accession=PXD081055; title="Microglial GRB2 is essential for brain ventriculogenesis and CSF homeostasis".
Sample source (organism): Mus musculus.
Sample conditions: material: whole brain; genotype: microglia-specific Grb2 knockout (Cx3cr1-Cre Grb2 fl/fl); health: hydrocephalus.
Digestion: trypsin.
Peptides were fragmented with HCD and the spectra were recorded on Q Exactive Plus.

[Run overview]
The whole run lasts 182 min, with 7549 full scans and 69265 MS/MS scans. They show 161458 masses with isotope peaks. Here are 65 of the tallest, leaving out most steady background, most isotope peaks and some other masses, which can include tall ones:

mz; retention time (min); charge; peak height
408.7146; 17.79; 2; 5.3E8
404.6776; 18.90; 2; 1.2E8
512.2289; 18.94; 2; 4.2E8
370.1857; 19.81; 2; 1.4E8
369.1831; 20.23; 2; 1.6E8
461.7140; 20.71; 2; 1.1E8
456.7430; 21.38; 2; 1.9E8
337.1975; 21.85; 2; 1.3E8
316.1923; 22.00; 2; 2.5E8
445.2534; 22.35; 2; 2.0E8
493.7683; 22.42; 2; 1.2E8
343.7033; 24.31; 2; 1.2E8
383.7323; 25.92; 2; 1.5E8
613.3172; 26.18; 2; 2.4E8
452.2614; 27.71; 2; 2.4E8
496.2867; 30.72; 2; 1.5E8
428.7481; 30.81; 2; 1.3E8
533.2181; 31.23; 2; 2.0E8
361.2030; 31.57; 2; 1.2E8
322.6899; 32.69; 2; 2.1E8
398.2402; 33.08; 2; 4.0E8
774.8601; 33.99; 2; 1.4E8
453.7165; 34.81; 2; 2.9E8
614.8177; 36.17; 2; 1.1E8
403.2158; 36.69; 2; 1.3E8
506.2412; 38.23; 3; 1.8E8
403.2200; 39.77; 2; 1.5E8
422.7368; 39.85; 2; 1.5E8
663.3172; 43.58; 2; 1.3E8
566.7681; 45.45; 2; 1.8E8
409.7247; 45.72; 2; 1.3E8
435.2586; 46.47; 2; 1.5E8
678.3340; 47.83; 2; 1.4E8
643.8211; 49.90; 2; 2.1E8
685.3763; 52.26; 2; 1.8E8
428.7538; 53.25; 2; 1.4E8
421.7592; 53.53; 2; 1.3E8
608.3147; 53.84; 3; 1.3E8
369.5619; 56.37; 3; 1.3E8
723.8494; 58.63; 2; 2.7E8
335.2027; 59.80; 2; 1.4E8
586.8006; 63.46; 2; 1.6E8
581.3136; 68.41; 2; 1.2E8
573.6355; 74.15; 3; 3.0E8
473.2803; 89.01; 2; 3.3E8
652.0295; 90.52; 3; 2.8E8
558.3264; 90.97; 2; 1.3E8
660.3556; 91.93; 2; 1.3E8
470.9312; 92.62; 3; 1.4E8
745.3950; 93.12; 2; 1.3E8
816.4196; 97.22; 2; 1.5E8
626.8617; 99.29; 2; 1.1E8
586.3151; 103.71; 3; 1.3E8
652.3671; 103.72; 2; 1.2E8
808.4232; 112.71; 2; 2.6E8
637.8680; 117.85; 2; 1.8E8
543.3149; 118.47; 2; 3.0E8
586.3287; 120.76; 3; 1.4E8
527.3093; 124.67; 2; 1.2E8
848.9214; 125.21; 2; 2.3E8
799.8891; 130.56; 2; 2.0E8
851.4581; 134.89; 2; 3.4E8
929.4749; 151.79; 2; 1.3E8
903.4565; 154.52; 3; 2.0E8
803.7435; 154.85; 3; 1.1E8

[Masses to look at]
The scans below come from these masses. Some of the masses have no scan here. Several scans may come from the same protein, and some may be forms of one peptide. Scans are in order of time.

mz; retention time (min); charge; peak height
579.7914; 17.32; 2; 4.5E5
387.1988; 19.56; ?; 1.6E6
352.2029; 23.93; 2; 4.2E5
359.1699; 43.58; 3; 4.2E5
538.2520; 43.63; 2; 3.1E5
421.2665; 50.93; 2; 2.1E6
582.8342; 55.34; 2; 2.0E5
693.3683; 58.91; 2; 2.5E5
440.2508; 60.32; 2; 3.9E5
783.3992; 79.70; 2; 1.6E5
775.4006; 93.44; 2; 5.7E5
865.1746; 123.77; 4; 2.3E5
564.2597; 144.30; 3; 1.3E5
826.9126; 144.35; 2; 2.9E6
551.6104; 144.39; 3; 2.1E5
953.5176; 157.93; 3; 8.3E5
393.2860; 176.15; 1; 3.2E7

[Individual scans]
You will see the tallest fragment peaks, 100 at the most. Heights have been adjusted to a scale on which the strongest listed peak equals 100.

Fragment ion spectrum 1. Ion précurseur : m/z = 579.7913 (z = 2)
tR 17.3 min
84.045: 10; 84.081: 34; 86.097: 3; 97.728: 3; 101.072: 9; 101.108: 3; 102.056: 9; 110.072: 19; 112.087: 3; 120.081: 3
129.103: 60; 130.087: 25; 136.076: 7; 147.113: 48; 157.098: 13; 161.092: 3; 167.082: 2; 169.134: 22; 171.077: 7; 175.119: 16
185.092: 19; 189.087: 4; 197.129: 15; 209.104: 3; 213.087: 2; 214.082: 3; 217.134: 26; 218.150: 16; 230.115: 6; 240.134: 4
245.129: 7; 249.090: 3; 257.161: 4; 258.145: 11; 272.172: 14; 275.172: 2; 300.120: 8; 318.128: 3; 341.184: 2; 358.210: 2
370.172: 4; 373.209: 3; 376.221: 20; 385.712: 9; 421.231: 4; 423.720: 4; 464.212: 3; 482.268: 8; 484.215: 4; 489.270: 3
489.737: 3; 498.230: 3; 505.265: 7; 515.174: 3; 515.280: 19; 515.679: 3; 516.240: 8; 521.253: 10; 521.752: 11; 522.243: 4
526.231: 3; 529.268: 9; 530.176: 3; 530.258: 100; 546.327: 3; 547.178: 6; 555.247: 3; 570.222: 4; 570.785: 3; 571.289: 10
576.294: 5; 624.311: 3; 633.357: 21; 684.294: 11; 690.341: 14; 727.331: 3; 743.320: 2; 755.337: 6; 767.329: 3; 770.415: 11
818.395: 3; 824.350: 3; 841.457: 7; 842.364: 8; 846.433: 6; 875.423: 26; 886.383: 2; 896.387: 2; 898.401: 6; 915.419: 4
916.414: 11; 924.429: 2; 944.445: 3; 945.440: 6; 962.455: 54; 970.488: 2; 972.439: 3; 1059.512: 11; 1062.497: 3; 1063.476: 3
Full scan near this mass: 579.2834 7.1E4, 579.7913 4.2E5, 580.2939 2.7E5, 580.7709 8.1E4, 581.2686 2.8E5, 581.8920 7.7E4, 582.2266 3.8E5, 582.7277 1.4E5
Sequence: TSEAHSAASVAK (confidence 99%)
From: E3 ubiquitin-protein ligase TTC3 (Ttc3, O88196)
Peaks accounted for: {"y1": 147.113, "y2": 218.150, "y6": 546.327, "y7": 633.357, "y8": 770.415, "y8(2+)": 385.712, "y9": 841.457, "y9(2+)": 421.231, "y10": 970.488, "y11(2+)": 529.268, "b2": 189.087, "b3": 318.128, "b5": 526.231, "b7": 684.294, "b8": 755.337, "b9": 842.364, "y1-18": 129.103, "y1-17": 130.087, "b2-18": 171.077, "b3-18": 300.120, "b9-18": 824.350, "a2": 161.092, "a5": 498.230, "precursor-18(2+)": 570.785, "int. SAA": 230.115, "int. ASV-18": 240.134, "int. ASV": 258.145, "Imm-E-18": 84.045, "Imm-K-17": 84.081, "Imm-K": 101.108, "Imm-E": 102.056, "Imm-H": 110.072}
Further peaks fit a co-eluting peptide: VPSGQNAETQK, 2+, precursor 579.79. Ions: b2 197.129, y2 275.172, b4 341.184, y3 376.221, y4 505.265, y6 690.341, y7 818.395, y8 875.423, y9 962.455, y10 1059.512

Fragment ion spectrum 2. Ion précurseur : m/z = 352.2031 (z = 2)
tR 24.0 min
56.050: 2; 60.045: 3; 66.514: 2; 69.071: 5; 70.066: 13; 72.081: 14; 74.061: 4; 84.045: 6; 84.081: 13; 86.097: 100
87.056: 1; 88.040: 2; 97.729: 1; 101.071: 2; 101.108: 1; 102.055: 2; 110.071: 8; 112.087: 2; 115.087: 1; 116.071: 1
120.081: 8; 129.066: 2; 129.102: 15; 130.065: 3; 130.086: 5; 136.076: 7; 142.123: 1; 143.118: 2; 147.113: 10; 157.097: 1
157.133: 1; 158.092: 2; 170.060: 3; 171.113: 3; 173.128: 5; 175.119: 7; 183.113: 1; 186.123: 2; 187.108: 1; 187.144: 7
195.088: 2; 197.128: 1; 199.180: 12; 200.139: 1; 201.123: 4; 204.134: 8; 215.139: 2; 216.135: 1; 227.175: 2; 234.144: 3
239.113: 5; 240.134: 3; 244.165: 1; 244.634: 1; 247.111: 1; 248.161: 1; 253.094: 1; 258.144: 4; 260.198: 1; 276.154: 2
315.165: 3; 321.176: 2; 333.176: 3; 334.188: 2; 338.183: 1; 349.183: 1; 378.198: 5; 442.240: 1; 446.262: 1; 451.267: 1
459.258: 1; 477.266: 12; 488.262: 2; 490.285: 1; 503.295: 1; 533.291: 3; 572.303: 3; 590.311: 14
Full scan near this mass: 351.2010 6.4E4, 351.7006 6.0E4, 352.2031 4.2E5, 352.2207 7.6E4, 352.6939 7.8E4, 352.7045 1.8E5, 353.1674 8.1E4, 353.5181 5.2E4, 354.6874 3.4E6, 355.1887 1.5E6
Sequence: IGSLEGK (confidence 50%); alternatively LGSIEGK (confidence 50%)
Mass alone cannot separate the I and L versions.
From: E3 ubiquitin-protein ligase TTC3 (Ttc3, O88196) (or a close relative)
Peaks accounted for under the best match: {"y1": 147.113, "y2": 204.134, "y3": 333.176, "y4": 446.262, "y5": 533.291, "y6": 590.311, "b2": 171.113, "b3": 258.144, "y1-18": 129.102, "y1-17": 130.086, "y2-18": 186.123, "y2-17": 187.108, "y3-18": 315.165, "y6-18": 572.303, "b3-18": 240.134, "a2": 143.118, "int. SL-28": 173.128, "int. SL-18": 183.113, "int. SL": 201.123, "Imm-S": 60.045, "Imm-E-18": 84.045, "Imm-K-17": 84.081, "Imm-L/I": 86.097, "Imm-K": 101.108, "Imm-E": 102.055}

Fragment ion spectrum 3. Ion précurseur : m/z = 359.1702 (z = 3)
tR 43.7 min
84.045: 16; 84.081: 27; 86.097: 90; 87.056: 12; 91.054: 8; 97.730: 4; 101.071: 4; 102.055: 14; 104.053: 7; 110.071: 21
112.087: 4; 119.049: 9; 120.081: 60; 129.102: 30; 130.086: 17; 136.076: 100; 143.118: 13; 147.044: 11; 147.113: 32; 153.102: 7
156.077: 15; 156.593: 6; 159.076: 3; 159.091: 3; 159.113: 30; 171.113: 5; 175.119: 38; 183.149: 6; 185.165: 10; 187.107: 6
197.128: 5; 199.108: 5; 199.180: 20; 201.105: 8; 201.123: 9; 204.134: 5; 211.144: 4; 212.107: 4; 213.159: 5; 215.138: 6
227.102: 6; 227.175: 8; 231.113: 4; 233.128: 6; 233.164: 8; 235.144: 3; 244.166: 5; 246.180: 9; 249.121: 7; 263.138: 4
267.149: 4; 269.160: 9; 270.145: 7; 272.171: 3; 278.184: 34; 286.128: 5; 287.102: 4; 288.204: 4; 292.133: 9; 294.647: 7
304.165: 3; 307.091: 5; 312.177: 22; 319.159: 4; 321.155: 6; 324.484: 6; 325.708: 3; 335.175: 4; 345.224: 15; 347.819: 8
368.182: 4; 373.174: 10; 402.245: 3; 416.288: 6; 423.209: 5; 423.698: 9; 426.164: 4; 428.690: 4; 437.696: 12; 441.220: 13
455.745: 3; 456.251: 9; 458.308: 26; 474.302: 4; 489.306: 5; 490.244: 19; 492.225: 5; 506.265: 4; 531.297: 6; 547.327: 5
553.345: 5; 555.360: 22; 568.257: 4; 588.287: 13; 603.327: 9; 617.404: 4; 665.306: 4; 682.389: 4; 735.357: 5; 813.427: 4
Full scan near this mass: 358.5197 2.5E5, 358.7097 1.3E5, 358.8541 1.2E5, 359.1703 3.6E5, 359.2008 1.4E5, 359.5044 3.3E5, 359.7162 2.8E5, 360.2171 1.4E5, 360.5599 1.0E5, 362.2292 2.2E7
Sequence: NPEFFEHR (confidence 99%)
From: Bifunctional 3'-phosphoadenosine 5'-phosphosulfate synthase 1 (Papss1, Q60967)
Peaks accounted for: {"y1": 175.119, "y2": 312.177, "y2(2+)": 156.593, "y3": 441.220, "y4": 588.287, "y4(2+)": 294.647, "y5": 735.357, "y5(2+)": 368.182, "y7(3+)": 321.155, "y3-18": 423.209, "y3-18(2+)": 212.107, "y6-18(2+)": 423.698, "a1": 87.056, "Imm-E-18": 84.045, "Imm-E": 102.055, "Imm-H": 110.071, "Imm-R-17": 112.087, "Imm-F": 120.081}
Further peaks fit a co-eluting peptide: YPMEHGIVK, 3+, precursor 358.52. Ions: y1 147.113, y2 246.180, y4 416.288, y5 553.345, y6 682.389, y7 813.427

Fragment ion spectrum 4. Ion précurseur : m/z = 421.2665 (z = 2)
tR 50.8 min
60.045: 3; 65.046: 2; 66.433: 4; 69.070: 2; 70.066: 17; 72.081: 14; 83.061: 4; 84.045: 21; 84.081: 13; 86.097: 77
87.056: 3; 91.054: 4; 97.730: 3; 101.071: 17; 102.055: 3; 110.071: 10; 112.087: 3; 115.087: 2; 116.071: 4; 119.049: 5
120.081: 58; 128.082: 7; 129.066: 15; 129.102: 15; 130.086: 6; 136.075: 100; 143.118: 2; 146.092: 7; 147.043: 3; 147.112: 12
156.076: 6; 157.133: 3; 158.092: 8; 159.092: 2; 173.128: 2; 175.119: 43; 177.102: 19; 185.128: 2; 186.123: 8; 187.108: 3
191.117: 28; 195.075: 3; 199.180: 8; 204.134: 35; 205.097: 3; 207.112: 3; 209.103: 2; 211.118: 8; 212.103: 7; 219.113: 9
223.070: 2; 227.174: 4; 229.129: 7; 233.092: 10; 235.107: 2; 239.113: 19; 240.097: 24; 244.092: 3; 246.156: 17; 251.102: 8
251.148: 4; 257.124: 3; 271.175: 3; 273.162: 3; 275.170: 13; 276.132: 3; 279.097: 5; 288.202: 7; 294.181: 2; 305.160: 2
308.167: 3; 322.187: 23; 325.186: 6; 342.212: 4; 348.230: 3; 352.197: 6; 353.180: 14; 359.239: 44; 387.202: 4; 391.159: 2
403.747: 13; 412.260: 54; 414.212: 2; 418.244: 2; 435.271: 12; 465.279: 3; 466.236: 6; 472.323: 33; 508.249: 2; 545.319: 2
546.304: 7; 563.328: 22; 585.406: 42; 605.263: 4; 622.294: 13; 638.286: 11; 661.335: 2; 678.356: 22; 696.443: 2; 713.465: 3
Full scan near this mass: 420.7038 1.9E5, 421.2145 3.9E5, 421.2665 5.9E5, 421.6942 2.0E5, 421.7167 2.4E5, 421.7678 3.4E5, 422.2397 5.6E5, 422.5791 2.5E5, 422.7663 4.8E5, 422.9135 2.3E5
Sequence: QQLILAR (confidence 99%)
From: 26S proteasome non-ATPase regulatory subunit 8 (Psmd8, Q9CX56)
Peaks accounted for: {"y1": 175.119, "y2": 246.156, "y3": 359.239, "y4": 472.323, "y5": 585.406, "y6": 713.465, "b2": 257.124, "y1-17": 158.092, "y6-17": 696.443, "b2-18": 239.113, "b2-17": 240.097, "b3-18": 352.197, "b3-17": 353.180, "b4-18": 465.279, "a1": 101.071, "a2": 229.129, "a3": 342.212, "precursor-18(2+)": 412.260, "Imm-Q-17": 84.045, "Imm-L/I": 86.097, "Imm-R-17": 112.087}

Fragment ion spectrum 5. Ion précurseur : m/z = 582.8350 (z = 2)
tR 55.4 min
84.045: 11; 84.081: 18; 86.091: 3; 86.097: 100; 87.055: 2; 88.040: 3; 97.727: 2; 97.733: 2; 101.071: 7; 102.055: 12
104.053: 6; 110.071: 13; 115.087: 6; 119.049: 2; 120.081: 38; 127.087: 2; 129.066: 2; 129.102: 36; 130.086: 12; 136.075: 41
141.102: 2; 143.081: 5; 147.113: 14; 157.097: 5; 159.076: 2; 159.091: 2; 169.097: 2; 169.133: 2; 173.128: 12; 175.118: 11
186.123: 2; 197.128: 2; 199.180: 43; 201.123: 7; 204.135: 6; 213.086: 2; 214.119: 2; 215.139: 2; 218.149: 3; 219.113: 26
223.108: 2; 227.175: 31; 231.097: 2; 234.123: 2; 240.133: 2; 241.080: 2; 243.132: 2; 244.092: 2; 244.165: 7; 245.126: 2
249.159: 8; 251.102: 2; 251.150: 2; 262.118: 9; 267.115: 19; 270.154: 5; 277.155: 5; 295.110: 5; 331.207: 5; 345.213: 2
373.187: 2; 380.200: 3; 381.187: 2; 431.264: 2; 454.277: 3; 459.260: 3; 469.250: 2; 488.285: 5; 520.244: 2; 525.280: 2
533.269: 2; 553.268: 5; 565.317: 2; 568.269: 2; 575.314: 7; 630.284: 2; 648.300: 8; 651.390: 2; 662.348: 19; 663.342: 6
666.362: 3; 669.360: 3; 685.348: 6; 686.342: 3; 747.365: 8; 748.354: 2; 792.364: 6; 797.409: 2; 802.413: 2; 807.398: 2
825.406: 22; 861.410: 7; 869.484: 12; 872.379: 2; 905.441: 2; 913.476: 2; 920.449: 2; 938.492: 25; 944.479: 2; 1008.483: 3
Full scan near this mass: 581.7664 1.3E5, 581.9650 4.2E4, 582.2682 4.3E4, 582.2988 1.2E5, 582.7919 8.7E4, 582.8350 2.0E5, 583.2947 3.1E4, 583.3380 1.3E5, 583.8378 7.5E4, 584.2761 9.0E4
Sequence: IIIYSSGGQVK (confidence 99%)
From: E3 ubiquitin-protein ligase TTC3 (Ttc3, O88196)
Peaks accounted for: {"y1": 147.113, "y4": 431.264, "y5": 488.285, "y6": 575.314, "y7": 662.348, "y8": 825.406, "y9": 938.492, "b2": 227.175, "y1-18": 129.102, "y1-17": 130.086, "y8-18": 807.398, "a2": 199.180, "int. YS-28": 223.108, "int. IY-28": 249.159, "int. YS": 251.102, "int. IY": 277.155, "Imm-Q-17": 84.045, "Imm-K-17": 84.081, "Imm-L/I": 86.097, "Imm-Q": 101.071, "Imm-Y": 136.075}

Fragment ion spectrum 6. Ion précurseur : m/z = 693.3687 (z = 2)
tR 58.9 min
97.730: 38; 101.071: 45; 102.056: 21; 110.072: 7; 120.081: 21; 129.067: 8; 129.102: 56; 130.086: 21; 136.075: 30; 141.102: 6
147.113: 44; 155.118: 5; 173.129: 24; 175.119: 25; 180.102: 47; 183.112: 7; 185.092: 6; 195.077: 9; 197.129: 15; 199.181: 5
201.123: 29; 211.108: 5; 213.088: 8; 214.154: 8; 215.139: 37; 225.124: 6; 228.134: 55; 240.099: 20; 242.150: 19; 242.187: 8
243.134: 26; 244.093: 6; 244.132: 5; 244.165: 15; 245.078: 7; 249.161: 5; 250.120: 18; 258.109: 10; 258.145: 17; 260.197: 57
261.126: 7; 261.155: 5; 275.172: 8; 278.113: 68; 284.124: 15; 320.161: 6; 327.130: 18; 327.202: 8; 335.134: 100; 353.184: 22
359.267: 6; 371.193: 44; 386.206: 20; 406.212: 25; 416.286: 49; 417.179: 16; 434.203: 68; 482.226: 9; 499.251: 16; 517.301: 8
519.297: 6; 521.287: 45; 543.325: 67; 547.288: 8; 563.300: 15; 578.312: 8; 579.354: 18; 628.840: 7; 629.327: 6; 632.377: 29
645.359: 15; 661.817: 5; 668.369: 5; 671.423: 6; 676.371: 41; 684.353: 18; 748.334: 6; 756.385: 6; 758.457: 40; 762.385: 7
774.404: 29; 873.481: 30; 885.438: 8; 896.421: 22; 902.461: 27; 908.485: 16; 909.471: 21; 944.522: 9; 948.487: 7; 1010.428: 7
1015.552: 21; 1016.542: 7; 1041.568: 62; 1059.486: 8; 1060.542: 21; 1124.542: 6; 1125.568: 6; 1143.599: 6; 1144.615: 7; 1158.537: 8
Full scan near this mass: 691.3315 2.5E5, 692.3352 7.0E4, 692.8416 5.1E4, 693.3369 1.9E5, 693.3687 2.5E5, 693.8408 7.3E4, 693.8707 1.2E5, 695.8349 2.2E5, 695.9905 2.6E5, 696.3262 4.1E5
Sequence: IEQLQEQLEQK (confidence 99%)
From: Protein Hook homolog 1 (Hook1, Q8BIL5)
Peaks accounted for: {"y1": 147.113, "y2": 275.172, "y4": 517.301, "y5": 645.359, "y6": 774.404, "y7": 902.461, "y8": 1015.552, "y9": 1143.599, "b2": 243.134, "b3": 371.193, "y1-18": 129.102, "y1-17": 130.086, "y2-17": 258.145, "y3-18": 386.206, "y6-18": 756.385, "y7-17": 885.438, "y9-18(2+)": 563.300, "b2-18": 225.124, "b3-18": 353.184, "a2": 215.139, "precursor-18(2+)": 684.353, "int. EQLQ": 499.251, "Imm-Q": 101.071, "Imm-E": 102.056}

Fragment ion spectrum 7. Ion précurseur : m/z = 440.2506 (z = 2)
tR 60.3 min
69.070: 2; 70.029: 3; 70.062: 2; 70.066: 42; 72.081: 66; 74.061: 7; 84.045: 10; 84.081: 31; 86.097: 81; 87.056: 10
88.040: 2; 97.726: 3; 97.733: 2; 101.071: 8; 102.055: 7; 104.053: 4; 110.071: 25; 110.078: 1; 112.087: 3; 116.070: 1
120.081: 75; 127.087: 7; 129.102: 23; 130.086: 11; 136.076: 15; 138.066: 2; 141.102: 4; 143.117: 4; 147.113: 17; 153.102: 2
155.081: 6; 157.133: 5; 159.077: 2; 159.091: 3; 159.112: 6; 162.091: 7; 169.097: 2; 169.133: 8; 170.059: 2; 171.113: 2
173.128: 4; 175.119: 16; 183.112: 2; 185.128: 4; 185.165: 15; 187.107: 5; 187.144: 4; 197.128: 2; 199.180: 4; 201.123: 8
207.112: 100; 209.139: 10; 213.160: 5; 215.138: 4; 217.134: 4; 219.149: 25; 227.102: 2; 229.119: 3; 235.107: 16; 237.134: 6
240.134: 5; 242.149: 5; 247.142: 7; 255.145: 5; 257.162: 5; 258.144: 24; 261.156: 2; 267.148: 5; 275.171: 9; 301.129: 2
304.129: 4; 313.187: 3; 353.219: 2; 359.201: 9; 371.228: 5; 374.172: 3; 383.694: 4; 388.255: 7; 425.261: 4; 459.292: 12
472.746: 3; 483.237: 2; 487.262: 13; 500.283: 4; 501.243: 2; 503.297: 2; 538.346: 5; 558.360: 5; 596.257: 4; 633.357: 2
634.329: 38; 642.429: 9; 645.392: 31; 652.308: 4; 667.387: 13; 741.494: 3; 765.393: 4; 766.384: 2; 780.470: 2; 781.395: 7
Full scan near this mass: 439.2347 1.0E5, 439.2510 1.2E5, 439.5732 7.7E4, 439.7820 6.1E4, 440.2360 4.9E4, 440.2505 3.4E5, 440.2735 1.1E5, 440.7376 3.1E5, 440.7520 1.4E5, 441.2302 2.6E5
Sequence: SFSVALQK (confidence 99%)
From: Exocyst complex component 6 (Exoc6, Q8R313)
Peaks accounted for: {"y1": 147.113, "y2": 275.171, "y3": 388.255, "y4": 459.292, "y5": 558.360, "y6": 645.392, "b2": 235.107, "y1-18": 129.102, "y1-17": 130.086, "y2-18": 257.162, "y2-17": 258.144, "y3-17": 371.228, "b3-18": 304.129, "a2": 207.112, "int. VA-28": 143.117, "int. AL-28": 157.133, "int. SV-28": 159.112, "int. SV-18": 169.097, "int. VA": 171.113, "int. AL": 185.128, "int. SV": 187.107, "int. LQ": 242.149, "int. ALQ": 313.187, "Imm-V": 72.081, "Imm-Q-17": 84.045, "Imm-K-17": 84.081, "Imm-L/I": 86.097, "Imm-Q": 101.071, "Imm-F": 120.081}
Further peaks fit a co-eluting peptide: VFFQSPR, 2+, precursor 440.74. Ions: y1 175.119, b2 247.142, y3 359.201, y4 487.262, y5 634.329, y6 781.395

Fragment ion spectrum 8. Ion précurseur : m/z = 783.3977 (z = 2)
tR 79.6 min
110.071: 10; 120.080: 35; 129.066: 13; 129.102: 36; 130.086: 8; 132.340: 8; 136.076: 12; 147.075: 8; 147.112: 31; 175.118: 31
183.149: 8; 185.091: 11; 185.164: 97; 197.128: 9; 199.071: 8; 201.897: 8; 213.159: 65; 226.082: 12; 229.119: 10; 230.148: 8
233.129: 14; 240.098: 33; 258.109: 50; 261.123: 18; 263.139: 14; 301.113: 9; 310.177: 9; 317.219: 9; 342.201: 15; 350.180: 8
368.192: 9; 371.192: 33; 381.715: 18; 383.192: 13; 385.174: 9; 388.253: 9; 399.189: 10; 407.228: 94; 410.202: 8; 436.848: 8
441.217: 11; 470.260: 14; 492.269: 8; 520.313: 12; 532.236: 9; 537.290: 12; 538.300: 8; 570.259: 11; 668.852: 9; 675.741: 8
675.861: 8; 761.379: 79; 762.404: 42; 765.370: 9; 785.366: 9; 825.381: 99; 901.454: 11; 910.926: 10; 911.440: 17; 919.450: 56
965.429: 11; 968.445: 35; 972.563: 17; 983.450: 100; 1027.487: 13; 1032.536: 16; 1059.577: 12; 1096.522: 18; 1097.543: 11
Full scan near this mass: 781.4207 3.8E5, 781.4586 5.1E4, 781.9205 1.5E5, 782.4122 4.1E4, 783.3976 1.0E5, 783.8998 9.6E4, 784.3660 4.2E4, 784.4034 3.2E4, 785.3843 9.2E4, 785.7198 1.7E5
Sequence: VIEQLGTPSAEFM(ox)K (confidence 99%)
From: Mitogen-activated protein kinase 9 (Mapk9, Q9WTU6)
Peaks accounted for: {"y1": 147.112, "y3": 441.217, "y4": 570.259, "y7": 825.381, "y9": 983.450, "y10": 1096.522, "b2": 213.159, "b3": 342.201, "b4": 470.260, "y1-18": 129.102, "y1-17": 130.086, "y2-64": 230.148, "y7-64": 761.379, "y9-64": 919.450, "y9-18": 965.429, "y10-64": 1032.536, "a2": 185.164, "int. IEQ": 371.192, "int. PSAE": 385.174, "int. PSAEF": 532.236, "Imm-F": 120.080}

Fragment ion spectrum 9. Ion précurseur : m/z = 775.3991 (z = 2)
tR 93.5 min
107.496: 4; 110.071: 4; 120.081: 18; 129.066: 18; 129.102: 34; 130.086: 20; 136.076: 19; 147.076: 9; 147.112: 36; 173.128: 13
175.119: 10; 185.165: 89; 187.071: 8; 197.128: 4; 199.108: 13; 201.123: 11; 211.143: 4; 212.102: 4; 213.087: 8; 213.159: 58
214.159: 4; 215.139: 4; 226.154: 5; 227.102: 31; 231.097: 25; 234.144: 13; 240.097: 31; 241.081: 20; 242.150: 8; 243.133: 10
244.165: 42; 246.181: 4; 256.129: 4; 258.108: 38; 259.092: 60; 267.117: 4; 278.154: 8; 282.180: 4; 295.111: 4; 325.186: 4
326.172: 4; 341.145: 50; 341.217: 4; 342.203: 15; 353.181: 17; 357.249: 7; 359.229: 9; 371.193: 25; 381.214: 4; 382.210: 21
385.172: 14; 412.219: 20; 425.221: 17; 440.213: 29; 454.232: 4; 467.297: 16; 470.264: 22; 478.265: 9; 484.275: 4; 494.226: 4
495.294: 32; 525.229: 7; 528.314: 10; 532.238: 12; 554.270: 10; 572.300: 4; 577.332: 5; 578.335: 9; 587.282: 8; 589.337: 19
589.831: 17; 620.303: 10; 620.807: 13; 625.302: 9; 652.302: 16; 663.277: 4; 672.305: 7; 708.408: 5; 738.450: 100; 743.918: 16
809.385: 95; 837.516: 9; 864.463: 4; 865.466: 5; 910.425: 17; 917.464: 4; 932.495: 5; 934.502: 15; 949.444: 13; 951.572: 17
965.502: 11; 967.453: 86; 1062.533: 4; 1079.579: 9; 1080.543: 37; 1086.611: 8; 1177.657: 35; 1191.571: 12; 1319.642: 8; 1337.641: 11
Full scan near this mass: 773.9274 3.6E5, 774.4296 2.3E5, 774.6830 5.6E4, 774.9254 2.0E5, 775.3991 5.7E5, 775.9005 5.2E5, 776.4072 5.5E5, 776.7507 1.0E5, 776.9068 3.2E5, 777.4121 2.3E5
Against scan 8, the neutral mass is about 16.00 Da lighter. Shared peaks include that scan's b2, b3, b4 and y1. Shifted by that mass: scan 8's y3 to 425.221, y4 to 554.270, y7 to 809.385, y9 to 967.453, y10 to 1080.543.
Sequence: VIEQLGTPSAEFMK (confidence 99%)
From: Mitogen-activated protein kinase 9 (Mapk9, Q9WTU6)
Peaks accounted for: {"y1": 147.112, "y2": 278.154, "y3": 425.221, "y4": 554.270, "y5": 625.302, "y7": 809.385, "y8": 910.425, "y9": 967.453, "y10": 1080.543, "y12": 1337.641, "b2": 213.159, "b3": 342.203, "b4": 470.264, "y1-18": 129.102, "y1-17": 130.086, "y9-18": 949.444, "y10-18": 1062.533, "y11-17": 1191.571, "y12-18": 1319.642, "a2": 185.165, "int. GTP": 256.129, "int. IEQ-18": 353.181, "int. IEQ": 371.193, "int. PSAE": 385.172, "int. IEQL": 484.275, "int. PSAEF": 532.238, "int. PSAEFM": 663.277, "Imm-F": 120.081}

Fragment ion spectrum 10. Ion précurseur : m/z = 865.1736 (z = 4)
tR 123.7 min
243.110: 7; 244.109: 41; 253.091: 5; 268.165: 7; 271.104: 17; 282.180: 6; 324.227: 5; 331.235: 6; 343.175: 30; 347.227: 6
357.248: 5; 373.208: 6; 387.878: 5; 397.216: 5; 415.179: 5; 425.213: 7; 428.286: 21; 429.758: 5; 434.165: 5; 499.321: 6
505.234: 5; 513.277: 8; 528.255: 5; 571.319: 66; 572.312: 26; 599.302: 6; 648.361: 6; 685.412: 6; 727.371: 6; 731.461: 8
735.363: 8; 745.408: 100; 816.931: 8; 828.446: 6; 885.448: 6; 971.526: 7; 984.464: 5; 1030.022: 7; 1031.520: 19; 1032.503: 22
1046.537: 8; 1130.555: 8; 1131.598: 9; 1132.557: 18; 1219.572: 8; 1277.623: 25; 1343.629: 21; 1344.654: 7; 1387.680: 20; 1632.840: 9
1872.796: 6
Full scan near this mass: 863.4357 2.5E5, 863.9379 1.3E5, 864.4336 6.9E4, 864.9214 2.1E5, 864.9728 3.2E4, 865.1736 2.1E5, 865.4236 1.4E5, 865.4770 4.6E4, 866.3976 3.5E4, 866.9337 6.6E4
Sequence: GWVLGPNNYYSFASQQQKPEDSTIPSTELAK isolated at M+2 (confidence 25%); alternatively GWVLGPNNYYSFASQQ(deam)QKPEDSTIPSTELAK isolated at M+1 (confidence 15%); alternatively GWVLGPNN(deam)YYSFASQQQKPEDSTIPSTELAK isolated at M+1 (confidence 15%); alternatively GWVLGPNNYYSFASQ(deam)QQKPEDSTIPSTELAK isolated at M+1 (confidence 10%)
The 1 Da shift has two readings: isotope or deamidation.
From: 26S proteasome non-ATPase regulatory subunit 8 (Psmd8, Q9CX56), if the peptide is right
Peaks accounted for under the best match: {"y3": 331.235, "y6": 648.361, "y7": 745.408, "y7(2+)": 373.208, "y8(2+)": 429.758, "y13": 1387.680, "b2": 244.109, "b3": 343.175, "b5": 513.277, "y22-17(2+)": 1219.572, "b9-17": 984.464, "int. LGP": 268.165, "int. PSTELA": 599.302}

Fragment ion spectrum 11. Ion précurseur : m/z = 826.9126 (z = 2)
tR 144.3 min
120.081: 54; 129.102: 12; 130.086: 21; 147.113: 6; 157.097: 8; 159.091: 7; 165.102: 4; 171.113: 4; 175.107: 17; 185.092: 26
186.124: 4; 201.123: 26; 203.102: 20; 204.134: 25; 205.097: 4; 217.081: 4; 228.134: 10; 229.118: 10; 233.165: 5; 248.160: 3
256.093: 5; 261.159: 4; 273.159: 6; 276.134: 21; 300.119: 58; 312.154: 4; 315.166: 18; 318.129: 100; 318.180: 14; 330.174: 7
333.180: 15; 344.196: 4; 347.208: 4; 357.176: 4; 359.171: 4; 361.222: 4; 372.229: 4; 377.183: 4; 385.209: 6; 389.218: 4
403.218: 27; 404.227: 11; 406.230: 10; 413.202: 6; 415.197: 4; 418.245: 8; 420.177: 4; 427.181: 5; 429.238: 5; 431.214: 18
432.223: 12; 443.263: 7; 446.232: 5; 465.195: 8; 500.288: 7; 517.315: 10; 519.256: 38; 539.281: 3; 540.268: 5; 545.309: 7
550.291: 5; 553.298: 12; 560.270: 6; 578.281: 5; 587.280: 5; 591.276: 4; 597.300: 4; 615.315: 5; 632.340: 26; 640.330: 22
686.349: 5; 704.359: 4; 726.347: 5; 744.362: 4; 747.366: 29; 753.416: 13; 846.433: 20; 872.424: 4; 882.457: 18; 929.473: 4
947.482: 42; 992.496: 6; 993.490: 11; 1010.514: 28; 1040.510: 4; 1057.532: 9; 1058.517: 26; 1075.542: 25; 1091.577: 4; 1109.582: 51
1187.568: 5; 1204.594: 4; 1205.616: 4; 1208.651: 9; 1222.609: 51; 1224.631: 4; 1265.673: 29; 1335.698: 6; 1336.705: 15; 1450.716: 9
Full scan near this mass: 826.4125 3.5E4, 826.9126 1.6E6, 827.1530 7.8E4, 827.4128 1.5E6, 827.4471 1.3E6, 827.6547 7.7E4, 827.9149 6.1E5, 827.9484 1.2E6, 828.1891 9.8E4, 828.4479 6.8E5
Sequence: TTDIFQTVDLWEGK (confidence 99%)
From: Transgelin-3 (Tagln3, Q9R1Q8) (or a close relative)
Peaks accounted for: {"y1": 147.113, "y2": 204.134, "y3": 333.180, "y4": 519.256, "y5": 632.340, "y6": 747.366, "y7": 846.433, "y8": 947.482, "y9": 1075.542, "y10": 1222.609, "y11": 1335.698, "y12": 1450.716, "b2": 203.102, "b3": 318.129, "b4": 431.214, "b5": 578.281, "y1-18": 129.102, "y1-17": 130.086, "y2-18": 186.124, "y3-18": 315.166, "y5-17": 615.315, "y8-18": 929.473, "y9-18": 1057.532, "y9-17": 1058.517, "y10-18": 1204.594, "b2-18": 185.092, "b3-18": 300.119, "b4-18": 413.202, "b5-18": 560.270, "a2": 175.107, "a4": 403.218, "a5": 550.291, "int. TV": 201.123, "int. TD": 217.081, "int. DI": 229.118, "int. IF-28": 233.165, "int. IF": 261.159, "int. FQ": 276.134, "int. FQT-18": 359.171, "int. FQT": 377.183, "int. DLW": 415.197, "Imm-F": 120.081, "Imm-W": 159.091}
Further peaks fit a co-eluting peptide: LGFAGVVQEISFGTTK, 2+, precursor 827.45. Ions: b2 171.113, y2 248.160, b3 318.180, b4 389.218, y4 406.230, b6 545.309, y5 553.298, y6 640.330, y7 753.416, y8 882.457, y9 1010.514, y10 1109.582, y11 1208.651, y12 1265.673, y13 1336.705

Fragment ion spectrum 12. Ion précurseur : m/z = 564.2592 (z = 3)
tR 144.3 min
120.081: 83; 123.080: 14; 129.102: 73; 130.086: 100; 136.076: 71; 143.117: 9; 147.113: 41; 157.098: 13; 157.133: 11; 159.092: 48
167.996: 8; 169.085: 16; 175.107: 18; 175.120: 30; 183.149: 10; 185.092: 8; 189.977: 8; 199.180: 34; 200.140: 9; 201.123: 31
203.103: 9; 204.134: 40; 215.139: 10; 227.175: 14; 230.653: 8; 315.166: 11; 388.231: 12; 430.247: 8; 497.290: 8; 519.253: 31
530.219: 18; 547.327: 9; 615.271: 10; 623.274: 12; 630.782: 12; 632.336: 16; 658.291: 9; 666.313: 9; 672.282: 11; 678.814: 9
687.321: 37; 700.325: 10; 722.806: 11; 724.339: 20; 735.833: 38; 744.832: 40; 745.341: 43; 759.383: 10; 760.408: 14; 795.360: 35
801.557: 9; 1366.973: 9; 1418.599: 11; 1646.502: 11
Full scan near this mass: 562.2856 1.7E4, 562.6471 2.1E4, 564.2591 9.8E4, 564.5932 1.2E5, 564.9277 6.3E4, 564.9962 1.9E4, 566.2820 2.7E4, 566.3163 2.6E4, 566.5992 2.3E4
Compared with scan 11, this peptide measures about 37.95 Da heavier. Recurring here: that scan's b2, y1, y2, y4 and y5.
Sequence: TTDIFQTVDLWEGK and a calcium ion in place of two protons (+37.947 Da), position not fixed by the fragments (confidence 90%)
From: Transgelin-3 (Tagln3, Q9R1Q8) (or a close relative)
Peaks accounted for: {"y1": 147.113, "y2": 204.134, "y4": 519.253, "y5": 632.336, "y10(2+)": 630.782, "y11(2+)": 687.321, "y12(2+)": 744.832, "y13(2+)": 795.360, "b2": 203.103, "y1-18": 129.102, "y1-17": 130.086, "y3-18": 315.166, "y11-17(2+)": 678.814, "y12-18(2+)": 735.833, "b2-18": 185.092, "a2": 175.107, "int. TV": 201.123, "Imm-F": 120.081, "Imm-W": 159.092}

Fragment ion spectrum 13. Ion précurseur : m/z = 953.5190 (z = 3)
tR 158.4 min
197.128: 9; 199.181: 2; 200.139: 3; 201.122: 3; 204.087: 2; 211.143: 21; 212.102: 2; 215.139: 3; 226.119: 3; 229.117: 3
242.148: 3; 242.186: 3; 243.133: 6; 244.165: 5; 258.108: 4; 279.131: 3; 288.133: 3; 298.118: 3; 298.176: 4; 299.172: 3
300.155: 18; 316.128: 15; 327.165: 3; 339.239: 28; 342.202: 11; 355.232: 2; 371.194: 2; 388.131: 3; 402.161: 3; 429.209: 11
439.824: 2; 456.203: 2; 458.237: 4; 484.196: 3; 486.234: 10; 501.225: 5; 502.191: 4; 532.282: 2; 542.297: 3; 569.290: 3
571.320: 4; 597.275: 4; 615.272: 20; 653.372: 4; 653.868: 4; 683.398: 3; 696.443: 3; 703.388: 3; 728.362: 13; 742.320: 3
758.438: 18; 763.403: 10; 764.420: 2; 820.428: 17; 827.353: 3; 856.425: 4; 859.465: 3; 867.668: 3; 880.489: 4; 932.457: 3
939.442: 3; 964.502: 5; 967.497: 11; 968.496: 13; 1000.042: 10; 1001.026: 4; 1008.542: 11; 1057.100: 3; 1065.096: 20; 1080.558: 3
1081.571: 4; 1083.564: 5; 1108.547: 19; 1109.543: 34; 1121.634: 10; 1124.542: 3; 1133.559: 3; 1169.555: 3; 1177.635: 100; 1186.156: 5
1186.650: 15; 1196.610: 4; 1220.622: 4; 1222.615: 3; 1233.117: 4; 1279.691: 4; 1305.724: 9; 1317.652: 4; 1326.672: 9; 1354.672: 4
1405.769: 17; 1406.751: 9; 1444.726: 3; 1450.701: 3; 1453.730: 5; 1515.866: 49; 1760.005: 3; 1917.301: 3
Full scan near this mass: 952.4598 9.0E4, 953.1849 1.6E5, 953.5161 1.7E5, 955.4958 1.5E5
Sequence: not identified

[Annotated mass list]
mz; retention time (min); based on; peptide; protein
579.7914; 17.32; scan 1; TSEAHSAASVAK; Ttc3
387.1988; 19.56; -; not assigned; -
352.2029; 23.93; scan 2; IGSLEGK (I or L uncertain); Ttc3 (or a close relative)
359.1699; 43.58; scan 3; NPEFFEHR; Papss1
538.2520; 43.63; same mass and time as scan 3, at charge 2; NPEFFEHR; Papss1
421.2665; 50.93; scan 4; QQLILAR; Psmd8
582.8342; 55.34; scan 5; IIIYSSGGQVK; Ttc3
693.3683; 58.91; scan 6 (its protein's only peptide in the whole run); IEQLQEQLEQK; Hook1 (rests on one peptide)
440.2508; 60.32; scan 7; SFSVALQK; Exoc6
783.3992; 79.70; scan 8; VIEQLGTPSAEFM(ox)K; Mapk9
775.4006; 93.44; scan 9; VIEQLGTPSAEFMK; Mapk9
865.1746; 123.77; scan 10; GWVLGPNNYYSFASQQQKPEDSTIPSTELAK isolated at M+2 (only a guess); Psmd8, if the peptide is right
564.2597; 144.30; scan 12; TTDIFQTVDLWEGK with a calcium ion in place of two protons (+37.947 Da); the site is not settled; Tagln3 (or a close relative)
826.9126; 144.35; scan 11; TTDIFQTVDLWEGK; Tagln3 (or a close relative)
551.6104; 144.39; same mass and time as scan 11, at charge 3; TTDIFQTVDLWEGK; Tagln3 (or a close relative)
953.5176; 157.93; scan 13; not assigned; -
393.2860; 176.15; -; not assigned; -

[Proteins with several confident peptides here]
- Scans 1, 2 and 5: 3 peptides of E3 ubiquitin-protein ligase TTC3 (Ttc3, O88196). These scans cover residues 725-735, 949-955 and 1888-1899 of its 1979 residues. 1 of the peptides could also come from a close relative.